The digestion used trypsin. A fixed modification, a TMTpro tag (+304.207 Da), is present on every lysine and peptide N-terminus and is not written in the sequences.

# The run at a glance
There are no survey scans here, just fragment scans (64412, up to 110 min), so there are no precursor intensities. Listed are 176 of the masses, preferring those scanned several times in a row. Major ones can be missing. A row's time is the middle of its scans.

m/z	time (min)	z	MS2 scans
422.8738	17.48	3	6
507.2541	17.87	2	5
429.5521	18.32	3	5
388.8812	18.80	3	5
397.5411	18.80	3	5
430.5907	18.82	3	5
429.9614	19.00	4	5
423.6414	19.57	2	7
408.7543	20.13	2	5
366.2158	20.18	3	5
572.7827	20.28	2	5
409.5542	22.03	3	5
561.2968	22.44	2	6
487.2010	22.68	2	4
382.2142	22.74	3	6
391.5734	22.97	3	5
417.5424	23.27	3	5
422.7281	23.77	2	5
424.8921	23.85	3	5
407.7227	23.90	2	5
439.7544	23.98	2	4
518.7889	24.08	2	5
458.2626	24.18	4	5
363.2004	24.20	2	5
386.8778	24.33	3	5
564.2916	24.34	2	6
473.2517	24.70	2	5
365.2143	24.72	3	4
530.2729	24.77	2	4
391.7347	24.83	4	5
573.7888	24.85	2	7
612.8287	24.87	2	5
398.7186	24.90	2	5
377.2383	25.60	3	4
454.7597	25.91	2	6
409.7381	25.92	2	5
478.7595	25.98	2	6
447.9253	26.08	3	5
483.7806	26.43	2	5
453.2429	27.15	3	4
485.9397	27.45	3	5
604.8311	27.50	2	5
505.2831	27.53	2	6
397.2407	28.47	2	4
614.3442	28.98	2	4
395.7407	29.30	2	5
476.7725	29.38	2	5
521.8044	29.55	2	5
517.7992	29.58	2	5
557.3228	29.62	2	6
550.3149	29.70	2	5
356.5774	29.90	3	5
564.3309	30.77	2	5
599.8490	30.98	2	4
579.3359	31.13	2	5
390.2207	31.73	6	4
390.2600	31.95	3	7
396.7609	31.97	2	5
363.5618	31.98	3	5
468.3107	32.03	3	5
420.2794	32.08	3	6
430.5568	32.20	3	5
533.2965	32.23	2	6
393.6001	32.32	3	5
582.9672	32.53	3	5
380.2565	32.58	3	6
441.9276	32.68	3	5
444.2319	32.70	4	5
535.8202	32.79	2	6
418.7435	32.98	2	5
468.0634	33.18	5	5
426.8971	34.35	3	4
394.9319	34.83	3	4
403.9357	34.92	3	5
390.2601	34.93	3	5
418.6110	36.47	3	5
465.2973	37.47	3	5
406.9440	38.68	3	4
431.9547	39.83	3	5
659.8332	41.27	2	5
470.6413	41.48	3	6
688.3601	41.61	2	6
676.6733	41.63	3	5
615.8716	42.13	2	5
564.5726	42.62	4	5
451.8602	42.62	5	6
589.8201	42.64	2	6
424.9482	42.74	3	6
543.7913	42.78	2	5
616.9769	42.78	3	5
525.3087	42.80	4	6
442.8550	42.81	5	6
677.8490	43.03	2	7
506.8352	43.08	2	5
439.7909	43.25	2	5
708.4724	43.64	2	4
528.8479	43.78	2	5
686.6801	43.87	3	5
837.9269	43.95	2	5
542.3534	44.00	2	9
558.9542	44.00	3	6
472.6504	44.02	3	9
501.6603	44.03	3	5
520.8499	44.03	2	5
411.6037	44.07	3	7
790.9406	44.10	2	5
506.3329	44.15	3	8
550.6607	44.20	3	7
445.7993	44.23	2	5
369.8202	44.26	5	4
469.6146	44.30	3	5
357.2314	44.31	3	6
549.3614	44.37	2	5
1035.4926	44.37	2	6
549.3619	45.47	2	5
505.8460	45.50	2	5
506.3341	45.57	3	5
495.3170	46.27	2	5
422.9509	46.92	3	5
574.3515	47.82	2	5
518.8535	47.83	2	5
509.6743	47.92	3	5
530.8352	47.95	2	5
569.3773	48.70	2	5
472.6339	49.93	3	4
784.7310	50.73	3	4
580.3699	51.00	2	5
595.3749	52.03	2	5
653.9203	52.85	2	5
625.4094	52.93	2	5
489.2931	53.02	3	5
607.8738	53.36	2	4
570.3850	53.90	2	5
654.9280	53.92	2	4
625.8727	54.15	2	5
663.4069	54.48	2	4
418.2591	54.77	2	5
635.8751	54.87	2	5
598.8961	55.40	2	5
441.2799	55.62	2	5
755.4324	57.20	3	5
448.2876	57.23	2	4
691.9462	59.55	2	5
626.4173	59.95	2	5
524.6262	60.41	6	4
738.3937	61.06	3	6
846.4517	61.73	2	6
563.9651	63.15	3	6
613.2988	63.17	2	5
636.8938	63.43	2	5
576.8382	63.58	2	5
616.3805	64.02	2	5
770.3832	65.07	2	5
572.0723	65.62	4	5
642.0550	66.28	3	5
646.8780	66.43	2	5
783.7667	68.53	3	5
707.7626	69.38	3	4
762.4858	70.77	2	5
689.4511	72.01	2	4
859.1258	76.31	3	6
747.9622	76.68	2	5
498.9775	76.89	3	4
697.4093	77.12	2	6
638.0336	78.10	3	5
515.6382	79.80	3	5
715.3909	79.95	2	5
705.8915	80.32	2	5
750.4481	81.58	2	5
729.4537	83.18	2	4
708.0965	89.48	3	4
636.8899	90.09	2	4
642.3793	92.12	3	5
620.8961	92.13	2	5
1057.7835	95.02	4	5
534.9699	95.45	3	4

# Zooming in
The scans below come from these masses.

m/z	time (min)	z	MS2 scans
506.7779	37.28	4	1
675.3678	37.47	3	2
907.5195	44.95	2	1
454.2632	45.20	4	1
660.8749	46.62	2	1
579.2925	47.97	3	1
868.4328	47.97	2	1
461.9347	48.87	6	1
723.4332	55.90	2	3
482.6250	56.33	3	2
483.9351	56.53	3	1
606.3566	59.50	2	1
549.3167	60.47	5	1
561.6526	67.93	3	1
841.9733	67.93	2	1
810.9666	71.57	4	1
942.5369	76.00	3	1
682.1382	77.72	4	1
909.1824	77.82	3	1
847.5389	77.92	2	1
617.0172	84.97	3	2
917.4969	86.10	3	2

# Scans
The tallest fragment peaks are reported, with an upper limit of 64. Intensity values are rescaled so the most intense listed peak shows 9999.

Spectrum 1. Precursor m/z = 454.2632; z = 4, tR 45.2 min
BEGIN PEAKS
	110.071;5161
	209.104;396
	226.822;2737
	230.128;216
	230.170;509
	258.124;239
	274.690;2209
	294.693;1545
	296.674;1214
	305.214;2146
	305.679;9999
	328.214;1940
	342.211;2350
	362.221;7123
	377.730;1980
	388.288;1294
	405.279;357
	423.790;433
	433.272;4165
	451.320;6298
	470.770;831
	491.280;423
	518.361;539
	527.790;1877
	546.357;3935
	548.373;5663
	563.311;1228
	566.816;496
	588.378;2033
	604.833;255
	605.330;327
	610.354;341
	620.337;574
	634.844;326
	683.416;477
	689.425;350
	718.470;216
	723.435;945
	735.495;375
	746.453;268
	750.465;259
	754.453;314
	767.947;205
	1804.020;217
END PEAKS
Peak identities:
451.320: y1
588.378: y2
294.693: y2²⁺
689.425: y3
634.844: y8²⁺
433.272: b1
546.357: b2
683.416: b3
342.211: b3²⁺
754.453: b4
377.730: b4²⁺
470.770: b5²⁺
527.790: b6²⁺
563.311: b7²⁺
604.833: b8-H2O²⁺
405.279: a1
518.361: a2
209.104: int(HA)
230.128: int(AW-CO)
258.124: int(AW)
110.071: H immonium
305.214: tag ion
605.330: b8-H2O²⁺ iso1
Best match: QLHAWNATHK (prob. 0.99)

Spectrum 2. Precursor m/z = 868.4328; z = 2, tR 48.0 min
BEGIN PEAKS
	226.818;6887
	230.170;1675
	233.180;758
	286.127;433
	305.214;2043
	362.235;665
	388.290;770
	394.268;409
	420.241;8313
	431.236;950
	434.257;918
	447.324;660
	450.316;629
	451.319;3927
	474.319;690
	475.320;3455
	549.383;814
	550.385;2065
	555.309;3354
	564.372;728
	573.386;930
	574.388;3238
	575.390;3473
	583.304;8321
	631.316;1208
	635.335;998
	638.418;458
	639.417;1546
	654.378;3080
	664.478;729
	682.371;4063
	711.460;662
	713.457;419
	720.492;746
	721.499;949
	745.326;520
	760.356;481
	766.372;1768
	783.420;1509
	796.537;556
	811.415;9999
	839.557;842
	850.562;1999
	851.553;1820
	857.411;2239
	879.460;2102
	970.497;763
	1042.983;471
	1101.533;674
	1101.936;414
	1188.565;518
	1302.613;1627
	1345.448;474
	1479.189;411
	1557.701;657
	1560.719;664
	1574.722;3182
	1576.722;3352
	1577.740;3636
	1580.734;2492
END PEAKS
Peak identities:
431.236: y3
631.316: y5
760.356: y6
857.411: y7
970.497: y8
1101.533: y9
1188.565: y10
1302.613: y11
434.257: b1
635.335: b3
766.372: b4
879.460: b5
305.214: tag ion
Best match: ENSMLPEAEQQR (prob. 0.90)

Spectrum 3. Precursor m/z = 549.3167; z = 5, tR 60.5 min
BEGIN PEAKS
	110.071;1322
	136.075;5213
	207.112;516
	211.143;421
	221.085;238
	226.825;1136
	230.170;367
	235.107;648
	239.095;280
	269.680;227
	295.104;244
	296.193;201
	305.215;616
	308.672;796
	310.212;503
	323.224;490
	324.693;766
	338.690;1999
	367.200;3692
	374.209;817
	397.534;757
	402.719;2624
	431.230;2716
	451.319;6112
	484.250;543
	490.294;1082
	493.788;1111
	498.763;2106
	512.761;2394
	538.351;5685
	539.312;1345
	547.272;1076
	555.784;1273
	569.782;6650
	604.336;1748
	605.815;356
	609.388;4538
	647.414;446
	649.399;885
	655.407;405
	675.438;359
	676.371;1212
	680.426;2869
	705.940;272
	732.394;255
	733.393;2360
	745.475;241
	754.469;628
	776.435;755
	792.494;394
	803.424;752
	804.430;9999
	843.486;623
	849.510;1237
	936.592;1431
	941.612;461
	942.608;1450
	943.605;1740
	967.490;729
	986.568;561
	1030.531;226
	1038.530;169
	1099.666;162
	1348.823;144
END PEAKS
Peak identities:
451.319: y1
792.494: y4
849.510: y5
986.568: y6
493.788: y6²⁺
649.399: y9²⁺
705.940: y10²⁺
754.469: y11²⁺
539.312: b2
676.371: b3
338.690: b3²⁺
374.209: b4²⁺
804.430: b5
402.719: b5²⁺
431.230: b6²⁺
512.761: b7²⁺
569.782: b8²⁺
776.435: a5
211.143: int(PI)
310.212: int(PIV)
110.071: H immonium
136.075: Y immonium
305.215: tag ion
Best match: YAHAGGYNPPIVVIHGNQVK (prob. 0.90)

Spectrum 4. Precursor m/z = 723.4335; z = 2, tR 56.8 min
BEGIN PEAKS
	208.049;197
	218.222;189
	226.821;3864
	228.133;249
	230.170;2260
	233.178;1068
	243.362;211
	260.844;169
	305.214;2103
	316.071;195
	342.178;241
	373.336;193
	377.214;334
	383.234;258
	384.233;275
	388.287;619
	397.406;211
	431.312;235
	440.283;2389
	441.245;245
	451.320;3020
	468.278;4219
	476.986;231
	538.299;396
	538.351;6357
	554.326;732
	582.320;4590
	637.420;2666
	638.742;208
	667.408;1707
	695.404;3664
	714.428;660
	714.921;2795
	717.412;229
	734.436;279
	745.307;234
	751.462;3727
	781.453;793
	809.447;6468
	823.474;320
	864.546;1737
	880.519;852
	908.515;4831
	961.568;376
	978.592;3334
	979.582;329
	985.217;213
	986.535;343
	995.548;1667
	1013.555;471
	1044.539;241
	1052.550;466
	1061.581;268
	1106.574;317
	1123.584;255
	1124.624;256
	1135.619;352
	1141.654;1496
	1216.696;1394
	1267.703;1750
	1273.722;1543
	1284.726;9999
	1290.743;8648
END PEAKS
Peak identities:
451.320: y1
538.351: y2
637.420: y3
751.462: y4
864.546: y5
978.592: y6
468.278: b1
582.320: b2
695.404: b3
809.447: b4
908.515: b5
995.548: b6
734.436: y4-NH3
961.568: y6-NH3
440.283: a1
554.326: a2
667.408: a3
781.453: a4
880.519: a5
714.428: p-H2O²⁺
714.921: p-NH3²⁺
228.133: int(NL)
342.178: int(NLN)
441.245: int(NLNV)
305.214: tag ion
Best match: YNLNVSK (prob. 0.99)

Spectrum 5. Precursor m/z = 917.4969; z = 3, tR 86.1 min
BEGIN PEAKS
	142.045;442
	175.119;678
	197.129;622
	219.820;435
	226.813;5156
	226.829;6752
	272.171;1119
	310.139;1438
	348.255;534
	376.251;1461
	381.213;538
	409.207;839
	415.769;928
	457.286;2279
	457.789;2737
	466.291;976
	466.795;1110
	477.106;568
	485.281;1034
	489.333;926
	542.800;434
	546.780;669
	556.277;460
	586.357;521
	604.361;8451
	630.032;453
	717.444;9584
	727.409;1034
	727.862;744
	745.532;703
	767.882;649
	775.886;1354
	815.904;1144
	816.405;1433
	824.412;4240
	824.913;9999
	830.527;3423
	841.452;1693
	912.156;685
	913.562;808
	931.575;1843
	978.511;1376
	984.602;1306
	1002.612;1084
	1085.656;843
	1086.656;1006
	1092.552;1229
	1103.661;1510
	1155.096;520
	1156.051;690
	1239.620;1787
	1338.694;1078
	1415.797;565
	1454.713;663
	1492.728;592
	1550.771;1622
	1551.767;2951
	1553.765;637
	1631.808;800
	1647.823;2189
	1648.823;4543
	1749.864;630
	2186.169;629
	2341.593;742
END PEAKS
Peak identities:
175.119: y1
272.171: y2
485.281: y4
727.409: y6
841.452: y7
978.511: y8
1092.552: y9
546.780: y9²⁺
1239.620: y10
1338.694: y11
1550.771: y13
775.886: y13²⁺
1647.823: y14
824.412: y14²⁺
376.251: b1
489.333: b2
604.361: b3
717.444: b4
830.527: b5
931.575: b6
1002.612: b7
1103.661: b8
815.904: y14-NH3²⁺
913.562: b6-H2O
984.602: b7-H2O
1085.656: b8-H2O
348.255: a1
197.129: int(VP)
310.139: int(PPD)
409.207: int(PPDV)
556.277: int(PPDVF)
816.405: y14-NH3²⁺ iso1
1086.656: b8-H2O iso1
1551.767: y13 iso1
Best match: ALDILTATPPDVFNHNLENVPR (prob. 0.99)

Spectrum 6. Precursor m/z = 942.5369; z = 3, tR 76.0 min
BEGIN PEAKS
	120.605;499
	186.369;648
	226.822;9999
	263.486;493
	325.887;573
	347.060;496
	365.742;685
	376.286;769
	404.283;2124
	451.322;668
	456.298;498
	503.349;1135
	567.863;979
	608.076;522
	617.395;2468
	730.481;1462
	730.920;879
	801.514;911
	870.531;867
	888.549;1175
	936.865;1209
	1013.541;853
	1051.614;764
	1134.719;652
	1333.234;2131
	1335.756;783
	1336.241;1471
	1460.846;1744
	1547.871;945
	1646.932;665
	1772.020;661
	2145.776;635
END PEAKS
Peak identities:
451.322: y1
1134.719: y7
567.863: y7²⁺
1460.846: y10
730.920: y10²⁺
1547.871: y11
1646.932: y12
404.283: b1
503.349: b2
617.395: b3
730.481: b4
801.514: b5
888.549: b6
1051.614: b7
870.531: b6-H2O
376.286: a1
936.865: p-NH3³⁺
Best match: VVNIASYQVSPNDVVSIREK (prob. 0.99)

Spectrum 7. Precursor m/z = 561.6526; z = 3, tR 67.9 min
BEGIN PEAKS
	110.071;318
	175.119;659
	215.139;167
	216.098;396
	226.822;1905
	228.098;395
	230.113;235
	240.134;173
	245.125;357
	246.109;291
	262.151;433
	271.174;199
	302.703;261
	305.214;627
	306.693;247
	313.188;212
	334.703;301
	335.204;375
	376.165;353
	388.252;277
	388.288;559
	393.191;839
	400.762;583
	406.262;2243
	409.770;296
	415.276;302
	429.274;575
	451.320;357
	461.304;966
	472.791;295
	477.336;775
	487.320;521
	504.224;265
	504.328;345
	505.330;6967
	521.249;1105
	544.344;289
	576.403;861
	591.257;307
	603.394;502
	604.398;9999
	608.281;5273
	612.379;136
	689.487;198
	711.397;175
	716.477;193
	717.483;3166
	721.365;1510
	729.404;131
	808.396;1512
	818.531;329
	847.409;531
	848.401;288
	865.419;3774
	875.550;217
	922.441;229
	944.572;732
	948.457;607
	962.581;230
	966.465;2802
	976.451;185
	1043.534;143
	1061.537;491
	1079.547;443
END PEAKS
Peak identities:
175.119: y1
262.151: y2
393.191: y3
521.249: y4
608.281: y5
721.365: y6
808.396: y7
865.419: y8
966.465: y9
1079.547: y10
406.262: b1
505.330: b2
604.398: b3
717.483: b4
818.531: b5
875.550: b6
962.581: b7
245.125: y2-NH3
376.165: y3-NH3
504.224: y4-NH3
591.257: y5-NH3
847.409: y8-H2O
948.457: y9-H2O
1061.537: y10-H2O
487.320: b2-H2O
944.572: b7-H2O
477.336: a2
576.403: a3
689.487: a4
215.139: int(LT)
216.098: int(SQ)
228.098: int(TGS-H2O)
246.109: int(TGS)
305.214: tag ion
Best match: TVVLTGSLSQMSR (prob. 0.99)

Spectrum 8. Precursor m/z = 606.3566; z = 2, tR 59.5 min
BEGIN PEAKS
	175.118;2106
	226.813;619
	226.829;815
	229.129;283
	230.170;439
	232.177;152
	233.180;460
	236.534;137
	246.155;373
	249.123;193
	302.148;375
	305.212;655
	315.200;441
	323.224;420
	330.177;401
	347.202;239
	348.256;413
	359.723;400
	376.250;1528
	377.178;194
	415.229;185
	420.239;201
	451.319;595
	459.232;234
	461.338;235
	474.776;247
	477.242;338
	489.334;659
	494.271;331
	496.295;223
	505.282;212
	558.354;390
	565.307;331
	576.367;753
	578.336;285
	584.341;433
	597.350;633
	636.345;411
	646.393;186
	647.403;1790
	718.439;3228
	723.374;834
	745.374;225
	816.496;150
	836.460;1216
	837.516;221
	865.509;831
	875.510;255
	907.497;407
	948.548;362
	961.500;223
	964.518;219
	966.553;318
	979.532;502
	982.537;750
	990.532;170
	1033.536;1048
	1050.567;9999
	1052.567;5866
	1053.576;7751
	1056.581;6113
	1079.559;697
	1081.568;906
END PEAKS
Peak identities:
175.118: y1
246.155: y2
347.202: y3
494.271: y4
565.307: y5
636.345: y6
723.374: y7
836.460: y8
376.250: b1
489.334: b2
576.367: b3
647.403: b4
718.439: b5
865.509: b6
966.553: b7
229.129: y2-NH3
330.177: y3-NH3
477.242: y4-NH3
558.354: b3-H2O
948.548: b7-H2O
348.256: a1
461.338: a2
837.516: a6
597.350: p-H2O²⁺
377.178: int(SAAF)
305.212: tag ion
Best match: AISAAFTAR (prob. 0.99)

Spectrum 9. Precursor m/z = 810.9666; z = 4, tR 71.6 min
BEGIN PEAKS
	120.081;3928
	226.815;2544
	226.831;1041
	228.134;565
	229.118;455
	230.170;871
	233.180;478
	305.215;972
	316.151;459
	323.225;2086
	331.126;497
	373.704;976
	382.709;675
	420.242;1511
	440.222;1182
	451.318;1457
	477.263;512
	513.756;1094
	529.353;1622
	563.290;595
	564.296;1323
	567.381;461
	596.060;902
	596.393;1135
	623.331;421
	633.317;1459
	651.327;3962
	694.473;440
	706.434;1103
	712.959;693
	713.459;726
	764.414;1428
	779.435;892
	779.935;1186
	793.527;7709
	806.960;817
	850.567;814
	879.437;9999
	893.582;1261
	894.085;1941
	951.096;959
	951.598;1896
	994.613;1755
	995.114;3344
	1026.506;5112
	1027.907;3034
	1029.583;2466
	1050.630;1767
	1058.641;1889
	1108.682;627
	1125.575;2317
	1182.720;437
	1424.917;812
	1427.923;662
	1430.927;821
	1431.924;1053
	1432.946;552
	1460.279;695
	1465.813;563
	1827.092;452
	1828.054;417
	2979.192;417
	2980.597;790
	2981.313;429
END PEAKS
Peak identities:
420.242: b1
477.263: b2
564.296: b3
651.327: b4
764.414: b5
879.437: b6
1026.506: b7
1125.575: b8
633.317: b4-H2O
623.331: a4
316.151: int(SID)
331.126: int(QSD)
120.081: F immonium
305.215: tag ion
Best match: DGSSIDFVQSDSLPTSLKKFR picked at isotope +1 (prob. 0.90)

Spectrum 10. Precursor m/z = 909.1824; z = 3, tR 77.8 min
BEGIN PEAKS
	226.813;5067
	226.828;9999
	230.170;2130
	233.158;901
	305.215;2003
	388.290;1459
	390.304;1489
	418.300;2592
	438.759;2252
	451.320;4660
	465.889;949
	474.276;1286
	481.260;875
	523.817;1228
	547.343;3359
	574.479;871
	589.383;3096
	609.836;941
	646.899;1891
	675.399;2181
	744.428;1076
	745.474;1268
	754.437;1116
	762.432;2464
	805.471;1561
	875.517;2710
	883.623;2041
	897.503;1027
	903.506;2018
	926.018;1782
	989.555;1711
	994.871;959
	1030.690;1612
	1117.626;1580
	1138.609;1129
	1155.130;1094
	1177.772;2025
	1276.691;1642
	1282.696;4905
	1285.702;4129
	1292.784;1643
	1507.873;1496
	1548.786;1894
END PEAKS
Peak identities:
451.320: y1
883.623: y2
1030.690: y3
1177.772: y4
589.383: y4²⁺
1292.784: y5
646.899: y5²⁺
1507.873: y7
754.437: y7²⁺
926.018: y10²⁺
418.300: b1
547.343: b2
675.399: b3
762.432: b4
875.517: b5
989.555: b6
1117.626: b7
1548.786: b11
744.428: b4-H2O
390.304: a1
903.506: p-NH3³⁺
305.215: tag ion
Best match: LEQSLNQTSQDFFKK (prob. 0.99)

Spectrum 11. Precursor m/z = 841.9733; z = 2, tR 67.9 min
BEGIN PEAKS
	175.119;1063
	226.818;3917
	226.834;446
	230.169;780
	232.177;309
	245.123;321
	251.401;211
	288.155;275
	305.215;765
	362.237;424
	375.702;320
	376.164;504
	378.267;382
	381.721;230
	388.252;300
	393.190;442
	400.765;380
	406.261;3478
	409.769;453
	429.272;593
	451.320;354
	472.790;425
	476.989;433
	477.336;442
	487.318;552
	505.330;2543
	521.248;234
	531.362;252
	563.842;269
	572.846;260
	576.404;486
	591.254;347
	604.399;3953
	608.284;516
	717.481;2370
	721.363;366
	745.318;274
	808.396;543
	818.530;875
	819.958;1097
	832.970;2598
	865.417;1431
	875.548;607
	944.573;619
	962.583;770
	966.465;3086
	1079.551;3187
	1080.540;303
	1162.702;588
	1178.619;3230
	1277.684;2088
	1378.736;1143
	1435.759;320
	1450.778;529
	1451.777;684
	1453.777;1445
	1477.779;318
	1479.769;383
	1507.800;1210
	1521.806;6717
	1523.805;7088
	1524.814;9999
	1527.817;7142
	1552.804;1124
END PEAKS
The same neutral mass as scan 7, at another charge and at about the same time. Shared peaks include scan 7's y3, y4, y5, y6, y7, y8, y9 and y10.
Peak identities:
175.119: y1
393.190: y3
521.248: y4
608.284: y5
721.363: y6
808.396: y7
865.417: y8
966.465: y9
1079.551: y10
1178.619: y11
1277.684: y12
406.261: b1
505.330: b2
604.399: b3
717.481: b4
818.530: b5
875.548: b6
962.583: b7
1162.702: b9
245.123: y2-NH3
376.164: y3-NH3
591.254: y5-NH3
487.318: b2-H2O
944.573: b7-H2O
378.267: a1
477.336: a2
576.404: a3
832.970: p-H2O²⁺
288.155: int(SLS)
305.215: tag ion
Best match: TVVLTGSLSQMSR (prob. 0.99)

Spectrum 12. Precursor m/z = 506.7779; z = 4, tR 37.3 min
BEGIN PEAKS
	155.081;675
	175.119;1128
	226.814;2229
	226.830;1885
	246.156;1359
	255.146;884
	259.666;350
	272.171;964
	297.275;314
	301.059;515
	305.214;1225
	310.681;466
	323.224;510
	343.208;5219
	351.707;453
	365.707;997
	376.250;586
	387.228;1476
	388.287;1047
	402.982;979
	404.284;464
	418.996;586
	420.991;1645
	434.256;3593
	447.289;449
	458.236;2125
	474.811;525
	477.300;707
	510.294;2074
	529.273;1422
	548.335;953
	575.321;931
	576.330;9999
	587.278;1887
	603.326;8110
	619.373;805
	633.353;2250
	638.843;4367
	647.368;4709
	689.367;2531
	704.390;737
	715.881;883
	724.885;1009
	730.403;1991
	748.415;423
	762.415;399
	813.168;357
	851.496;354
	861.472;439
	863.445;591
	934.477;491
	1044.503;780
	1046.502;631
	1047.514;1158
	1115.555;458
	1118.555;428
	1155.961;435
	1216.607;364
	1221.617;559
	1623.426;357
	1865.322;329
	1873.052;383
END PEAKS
Peak identities:
175.119: y1
272.171: y2
343.208: y3
458.236: y4
587.278: y5
510.294: y6²⁺
603.326: y8²⁺
638.843: y9²⁺
689.367: y10²⁺
724.885: y11²⁺
434.256: b1
576.330: b3
647.368: b4
748.415: b5
255.146: y2-NH3
715.881: y11-H2O²⁺
730.403: b5-H2O
477.300: a2
548.335: a3
619.373: a4
305.214: tag ion
Best match: EAAATAGEKEDAPR (prob. 0.99)

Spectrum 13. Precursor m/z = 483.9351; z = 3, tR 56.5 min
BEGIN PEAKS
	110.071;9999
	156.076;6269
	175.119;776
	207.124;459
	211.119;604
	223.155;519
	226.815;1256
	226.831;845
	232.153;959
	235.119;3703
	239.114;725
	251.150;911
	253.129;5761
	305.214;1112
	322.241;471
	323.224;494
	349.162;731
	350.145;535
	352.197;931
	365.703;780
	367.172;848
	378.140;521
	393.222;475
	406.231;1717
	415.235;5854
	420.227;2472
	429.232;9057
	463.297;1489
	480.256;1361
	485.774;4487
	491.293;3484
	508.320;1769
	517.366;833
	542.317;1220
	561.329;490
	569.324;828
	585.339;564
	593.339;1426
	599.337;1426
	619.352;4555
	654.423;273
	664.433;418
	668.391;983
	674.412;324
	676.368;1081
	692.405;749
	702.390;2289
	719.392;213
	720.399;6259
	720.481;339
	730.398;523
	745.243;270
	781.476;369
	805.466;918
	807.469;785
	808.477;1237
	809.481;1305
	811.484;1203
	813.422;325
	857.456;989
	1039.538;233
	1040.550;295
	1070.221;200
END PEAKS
Peak identities:
156.076: y1
253.129: y2
367.172: y3
480.256: y4
593.339: y5
730.398: y6
365.703: y6²⁺
491.293: b1
619.352: b2
720.399: b3
857.456: b4
429.232: b4²⁺
485.774: b5²⁺
542.317: b6²⁺
599.337: b7²⁺
235.119: y2-H2O
349.162: y3-H2O
350.145: y3-NH3
702.390: b3-H2O
420.227: b4-H2O²⁺
463.297: a1
692.405: a3
211.119: int(TH-CO)
223.155: int(HL-CO)
239.114: int(TH)
251.150: int(HL)
352.197: int(THL)
110.071: H immonium
305.214: tag ion
Best match: WQTHLINPH (prob. 0.99)

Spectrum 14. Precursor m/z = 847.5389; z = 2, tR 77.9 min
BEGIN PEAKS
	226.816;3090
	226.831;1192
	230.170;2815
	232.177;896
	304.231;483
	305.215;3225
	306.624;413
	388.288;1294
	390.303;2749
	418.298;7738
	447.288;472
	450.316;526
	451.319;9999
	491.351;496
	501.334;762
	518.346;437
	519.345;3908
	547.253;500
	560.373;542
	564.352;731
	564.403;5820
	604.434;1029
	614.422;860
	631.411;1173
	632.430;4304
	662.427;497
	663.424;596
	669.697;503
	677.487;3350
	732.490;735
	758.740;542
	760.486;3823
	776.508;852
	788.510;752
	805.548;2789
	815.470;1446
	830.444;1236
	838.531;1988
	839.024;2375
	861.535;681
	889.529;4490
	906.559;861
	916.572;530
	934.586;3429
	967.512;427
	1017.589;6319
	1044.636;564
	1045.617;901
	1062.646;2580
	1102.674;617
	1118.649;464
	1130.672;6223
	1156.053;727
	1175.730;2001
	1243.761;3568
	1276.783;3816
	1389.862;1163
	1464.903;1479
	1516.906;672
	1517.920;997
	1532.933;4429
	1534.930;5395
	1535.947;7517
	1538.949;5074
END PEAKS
Peak identities:
451.319: y1
564.403: y2
677.487: y3
805.548: y4
934.586: y5
1062.646: y6
1175.730: y7
1276.783: y8
418.298: b1
519.345: b2
632.430: b3
760.486: b4
889.529: b5
1017.589: b6
1130.672: b7
1243.761: b8
916.572: y5-H2O
1044.636: y6-H2O
1045.617: y6-NH3
501.334: b2-H2O
614.422: b3-H2O
390.303: a1
491.351: a2
604.434: a3
732.490: a4
861.535: a5
1102.674: a7
838.531: p-H2O²⁺
839.024: p-NH3²⁺
305.215: tag ion
Best match: LTLQEQLLK (prob. 0.99)

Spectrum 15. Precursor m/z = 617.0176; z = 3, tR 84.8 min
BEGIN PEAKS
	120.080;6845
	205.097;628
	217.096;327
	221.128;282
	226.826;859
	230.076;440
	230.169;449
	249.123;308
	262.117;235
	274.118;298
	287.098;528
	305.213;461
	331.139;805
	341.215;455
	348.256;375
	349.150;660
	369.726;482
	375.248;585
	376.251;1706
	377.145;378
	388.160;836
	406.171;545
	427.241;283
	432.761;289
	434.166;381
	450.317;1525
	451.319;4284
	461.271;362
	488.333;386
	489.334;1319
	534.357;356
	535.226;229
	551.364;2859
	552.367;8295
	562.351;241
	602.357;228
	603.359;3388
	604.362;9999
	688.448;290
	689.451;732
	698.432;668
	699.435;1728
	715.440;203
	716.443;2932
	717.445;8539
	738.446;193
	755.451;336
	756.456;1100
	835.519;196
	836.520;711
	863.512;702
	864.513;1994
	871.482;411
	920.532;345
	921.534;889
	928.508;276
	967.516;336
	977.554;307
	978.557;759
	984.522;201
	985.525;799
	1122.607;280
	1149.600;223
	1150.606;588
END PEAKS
Peak identities:
451.319: y1
552.367: y2
699.435: y3
756.456: y4
871.482: y5
928.508: y6
985.525: y7
376.251: b1
489.334: b2
604.362: b3
717.445: b4
864.513: b5
921.534: b6
978.557: b7
1150.606: b9
534.357: y2-H2O
341.215: y3-H2O²⁺
738.446: y4-H2O
369.726: y4-H2O²⁺
427.241: y5-H2O²⁺
967.516: y7-H2O
348.256: a1
689.451: a4
836.520: a5
1122.607: a9
205.097: int(FG)
221.128: int(FT-CO)
230.076: int(GGN(deam))
249.123: int(FT)
262.117: int(FGG)
287.098: int(GGN(deam)G)
377.145: int(FGGN(deam))
120.080: F immonium
305.213: tag ion
Best match: AIDLFGGN(deam)GFTK (prob. 0.99)

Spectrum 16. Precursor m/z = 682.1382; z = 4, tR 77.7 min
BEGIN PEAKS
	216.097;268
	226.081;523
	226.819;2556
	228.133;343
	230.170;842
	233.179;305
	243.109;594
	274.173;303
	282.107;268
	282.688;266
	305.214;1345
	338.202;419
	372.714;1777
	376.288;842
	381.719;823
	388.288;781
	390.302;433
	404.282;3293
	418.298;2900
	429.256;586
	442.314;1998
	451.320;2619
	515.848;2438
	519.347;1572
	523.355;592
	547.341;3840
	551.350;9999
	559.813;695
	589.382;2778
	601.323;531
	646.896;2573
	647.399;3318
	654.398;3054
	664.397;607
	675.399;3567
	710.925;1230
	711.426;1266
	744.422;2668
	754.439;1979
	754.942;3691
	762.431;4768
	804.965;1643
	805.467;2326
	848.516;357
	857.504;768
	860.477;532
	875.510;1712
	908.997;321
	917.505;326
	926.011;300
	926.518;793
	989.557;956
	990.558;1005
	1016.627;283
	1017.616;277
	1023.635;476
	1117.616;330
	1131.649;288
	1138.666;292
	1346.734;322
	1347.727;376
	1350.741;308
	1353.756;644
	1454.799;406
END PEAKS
Same neutral mass as scan 10, in a different charge state and at about the same time. Shared peaks include scan 10's b5, b6, b7, y1, y4²⁺, y5²⁺, y7²⁺ and y10²⁺.
Peak identities:
451.320: y1
442.314: y2²⁺
515.848: y3²⁺
589.382: y4²⁺
646.896: y5²⁺
710.925: y6²⁺
754.439: y7²⁺
804.965: y8²⁺
926.011: y10²⁺
418.298: b1
547.341: b2
675.399: b3
762.431: b4
875.510: b5
989.557: b6
1117.616: b7
860.477: y9-NH3²⁺
917.505: y10-NH3²⁺
744.422: b4-H2O
857.504: b5-H2O
390.302: a1
519.347: a2
647.399: a3
216.097: int(QS)
228.133: int(LN)
243.109: int(NQ)
305.214: tag ion
711.426: y6²⁺ iso1
805.467: y8²⁺ iso1
990.558: b6 iso1
Best match: LEQSLNQTSQDFFKK (prob. 0.99)

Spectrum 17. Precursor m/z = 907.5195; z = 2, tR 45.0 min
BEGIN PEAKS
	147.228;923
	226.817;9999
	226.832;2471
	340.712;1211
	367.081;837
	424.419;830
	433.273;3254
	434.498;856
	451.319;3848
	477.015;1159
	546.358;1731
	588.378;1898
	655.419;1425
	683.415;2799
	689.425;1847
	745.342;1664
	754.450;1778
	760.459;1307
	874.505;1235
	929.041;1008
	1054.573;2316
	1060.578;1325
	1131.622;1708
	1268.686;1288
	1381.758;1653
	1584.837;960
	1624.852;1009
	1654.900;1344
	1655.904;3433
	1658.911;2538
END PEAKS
Same neutral mass as scan 1, at another charge and at about the same time. The peaks in common include scan 1's b1, b2, b3, b4, y1, y2 and y3.
Peak identities:
451.319: y1
588.378: y2
689.425: y3
760.459: y4
874.505: y5
1060.578: y6
1131.622: y7
1268.686: y8
1381.758: y9
433.273: b1
546.358: b2
683.415: b3
754.450: b4
1054.573: b6
655.419: a3
Best match: QLHAWNATHK (prob. 0.99)

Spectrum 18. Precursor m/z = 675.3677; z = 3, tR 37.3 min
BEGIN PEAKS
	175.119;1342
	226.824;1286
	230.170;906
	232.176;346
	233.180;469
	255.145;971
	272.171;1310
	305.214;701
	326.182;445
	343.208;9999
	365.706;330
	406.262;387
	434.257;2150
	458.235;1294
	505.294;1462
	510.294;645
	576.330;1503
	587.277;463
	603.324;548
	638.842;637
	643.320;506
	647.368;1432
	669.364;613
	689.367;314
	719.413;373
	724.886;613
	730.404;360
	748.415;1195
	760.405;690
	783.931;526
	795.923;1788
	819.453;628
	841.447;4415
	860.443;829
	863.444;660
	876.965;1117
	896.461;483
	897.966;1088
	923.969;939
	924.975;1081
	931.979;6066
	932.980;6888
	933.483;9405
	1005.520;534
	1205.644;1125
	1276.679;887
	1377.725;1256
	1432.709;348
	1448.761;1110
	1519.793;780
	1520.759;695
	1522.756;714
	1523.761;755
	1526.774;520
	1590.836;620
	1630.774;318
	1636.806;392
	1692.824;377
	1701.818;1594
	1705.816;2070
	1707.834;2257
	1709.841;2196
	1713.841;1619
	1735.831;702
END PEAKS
The same neutral mass as scan 12, in a different charge state and at about the same time. Recurring here: that scan's y3, y4, y5, y6²⁺, y8²⁺, y9²⁺, y10²⁺ and y11²⁺.
Peak identities:
175.119: y1
272.171: y2
343.208: y3
458.235: y4
587.277: y5
510.294: y6²⁺
1205.644: y8
603.324: y8²⁺
1276.679: y9
638.842: y9²⁺
1377.725: y10
689.367: y10²⁺
1448.761: y11
724.886: y11²⁺
1519.793: y12
760.405: y12²⁺
1590.836: y13
795.923: y13²⁺
434.257: b1
505.294: b2
576.330: b3
647.368: b4
748.415: b5
819.453: b6
1005.520: b8
719.413: b9²⁺
783.931: b10²⁺
841.447: b11²⁺
876.965: b12²⁺
255.145: y2-NH3
326.182: y3-NH3
730.404: b5-H2O
406.262: a1
669.364: p-H2O³⁺
305.214: tag ion
Best match: EAAATAGEKEDAPR (prob. 0.99)

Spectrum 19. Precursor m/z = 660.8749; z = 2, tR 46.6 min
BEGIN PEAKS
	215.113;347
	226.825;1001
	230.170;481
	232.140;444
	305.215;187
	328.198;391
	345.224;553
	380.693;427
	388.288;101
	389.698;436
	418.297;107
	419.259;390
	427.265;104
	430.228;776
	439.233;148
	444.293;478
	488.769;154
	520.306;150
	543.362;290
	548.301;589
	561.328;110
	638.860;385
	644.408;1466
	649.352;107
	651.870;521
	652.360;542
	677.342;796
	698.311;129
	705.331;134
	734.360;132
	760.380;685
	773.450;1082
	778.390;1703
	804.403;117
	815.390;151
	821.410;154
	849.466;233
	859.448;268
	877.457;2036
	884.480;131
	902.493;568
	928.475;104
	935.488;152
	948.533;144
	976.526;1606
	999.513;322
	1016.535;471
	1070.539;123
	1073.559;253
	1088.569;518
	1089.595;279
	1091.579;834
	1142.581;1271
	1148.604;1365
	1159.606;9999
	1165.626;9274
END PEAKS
Peak identities:
232.140: y2
345.224: y3
444.293: y4
543.362: y5
644.408: y6
773.450: y7
902.493: y8
419.259: b1
548.301: b2
677.342: b3
778.390: b4
877.457: b5
976.526: b6
215.113: y2-NH3
328.198: y3-NH3
427.265: y4-NH3
884.480: y8-H2O
760.380: b4-H2O
859.448: b5-H2O
520.306: a2
649.352: a3
849.466: a5
948.533: a6
651.870: p-H2O²⁺
652.360: p-NH3²⁺
305.215: tag ion
Best match: NEETVVIGR (prob. 0.99)

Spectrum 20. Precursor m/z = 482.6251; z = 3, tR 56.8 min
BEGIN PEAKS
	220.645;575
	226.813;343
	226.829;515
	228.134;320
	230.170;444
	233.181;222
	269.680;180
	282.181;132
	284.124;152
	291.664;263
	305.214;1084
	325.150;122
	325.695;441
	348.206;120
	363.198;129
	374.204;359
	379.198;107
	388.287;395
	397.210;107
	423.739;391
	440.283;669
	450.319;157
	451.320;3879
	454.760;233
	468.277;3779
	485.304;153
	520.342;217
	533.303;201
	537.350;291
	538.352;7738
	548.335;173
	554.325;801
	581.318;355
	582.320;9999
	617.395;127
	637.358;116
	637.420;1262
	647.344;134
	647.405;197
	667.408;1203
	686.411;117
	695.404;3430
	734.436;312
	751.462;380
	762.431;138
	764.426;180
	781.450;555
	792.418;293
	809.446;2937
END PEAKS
The same neutral mass as scan 4, in a different charge state and at about the same time. The peaks in common include that scan's b1, b2, b3, b4, y1, y2, y3 and y4.
Peak identities:
451.320: y1
538.352: y2
269.680: y2²⁺
637.420: y3
751.462: y4
468.277: b1
582.320: b2
695.404: b3
809.446: b4
520.342: y2-H2O
734.436: y4-NH3
792.418: b4-NH3
440.283: a1
554.325: a2
667.408: a3
781.450: a4
228.134: int(NL)
305.214: tag ion
Best match: YNLNVSK (prob. 0.99)

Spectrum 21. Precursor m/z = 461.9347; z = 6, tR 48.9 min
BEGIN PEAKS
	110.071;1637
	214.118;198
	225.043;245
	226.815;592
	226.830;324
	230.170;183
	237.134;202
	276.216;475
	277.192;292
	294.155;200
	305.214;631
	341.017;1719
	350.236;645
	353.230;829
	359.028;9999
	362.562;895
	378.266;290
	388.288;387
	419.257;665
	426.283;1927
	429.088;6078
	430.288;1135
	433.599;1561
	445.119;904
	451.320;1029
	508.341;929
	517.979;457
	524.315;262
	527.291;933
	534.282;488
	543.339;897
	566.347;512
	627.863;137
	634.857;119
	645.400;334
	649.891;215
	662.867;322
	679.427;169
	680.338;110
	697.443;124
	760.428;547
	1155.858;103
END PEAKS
Peak identities: none
Best match: unassigned

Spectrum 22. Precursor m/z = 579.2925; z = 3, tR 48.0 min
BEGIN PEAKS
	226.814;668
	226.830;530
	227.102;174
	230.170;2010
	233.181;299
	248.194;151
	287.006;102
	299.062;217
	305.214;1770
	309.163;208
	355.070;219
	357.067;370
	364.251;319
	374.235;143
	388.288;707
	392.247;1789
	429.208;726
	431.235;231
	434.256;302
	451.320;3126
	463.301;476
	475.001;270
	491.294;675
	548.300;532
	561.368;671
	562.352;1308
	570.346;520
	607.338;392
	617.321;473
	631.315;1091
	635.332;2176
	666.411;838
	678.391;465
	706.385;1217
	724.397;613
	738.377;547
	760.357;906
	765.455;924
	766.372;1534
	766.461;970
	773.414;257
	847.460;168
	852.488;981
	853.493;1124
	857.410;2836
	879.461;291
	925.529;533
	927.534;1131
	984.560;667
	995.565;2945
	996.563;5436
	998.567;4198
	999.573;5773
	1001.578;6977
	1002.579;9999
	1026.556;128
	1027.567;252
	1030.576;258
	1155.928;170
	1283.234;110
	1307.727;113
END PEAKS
The same neutral mass as scan 2, in a different charge state and at about the same time. Recurring here: that scan's b1, b3, b4, b5, y3, y5, y6 and y7.
Peak identities:
431.235: y3
631.315: y5
760.357: y6
857.410: y7
429.208: y7²⁺
434.256: b1
548.300: b2
635.332: b3
766.372: b4
879.461: b5
617.321: b3-H2O
607.338: a3
738.377: a4
305.214: tag ion
Best match: ENSMLPEAEQQR (prob. 0.99)

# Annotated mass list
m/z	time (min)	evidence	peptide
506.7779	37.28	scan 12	EAAATAGEKEDAPR
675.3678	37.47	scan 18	EAAATAGEKEDAPR
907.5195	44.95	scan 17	QLHAWNATHK
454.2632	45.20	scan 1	QLHAWNATHK
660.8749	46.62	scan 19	NEETVVIGR
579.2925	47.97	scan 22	ENSMLPEAEQQR
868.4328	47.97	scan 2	ENSMLPEAEQQR
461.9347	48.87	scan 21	unlabelled
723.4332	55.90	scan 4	YNLNVSK
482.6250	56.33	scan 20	YNLNVSK
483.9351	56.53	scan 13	WQTHLINPH
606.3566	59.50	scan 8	AISAAFTAR
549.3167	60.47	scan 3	YAHAGGYNPPIVVIHGNQVK
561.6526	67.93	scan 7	TVVLTGSLSQMSR
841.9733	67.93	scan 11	TVVLTGSLSQMSR
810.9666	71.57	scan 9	DGSSIDFVQSDSLPTSLKKFR picked at isotope +1
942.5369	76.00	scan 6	VVNIASYQVSPNDVVSIREK
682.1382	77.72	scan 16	LEQSLNQTSQDFFKK
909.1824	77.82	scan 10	LEQSLNQTSQDFFKK
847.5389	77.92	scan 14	LTLQEQLLK
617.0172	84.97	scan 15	AIDLFGGN(deam)GFTK
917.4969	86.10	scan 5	ALDILTATPPDVFNHNLENVPR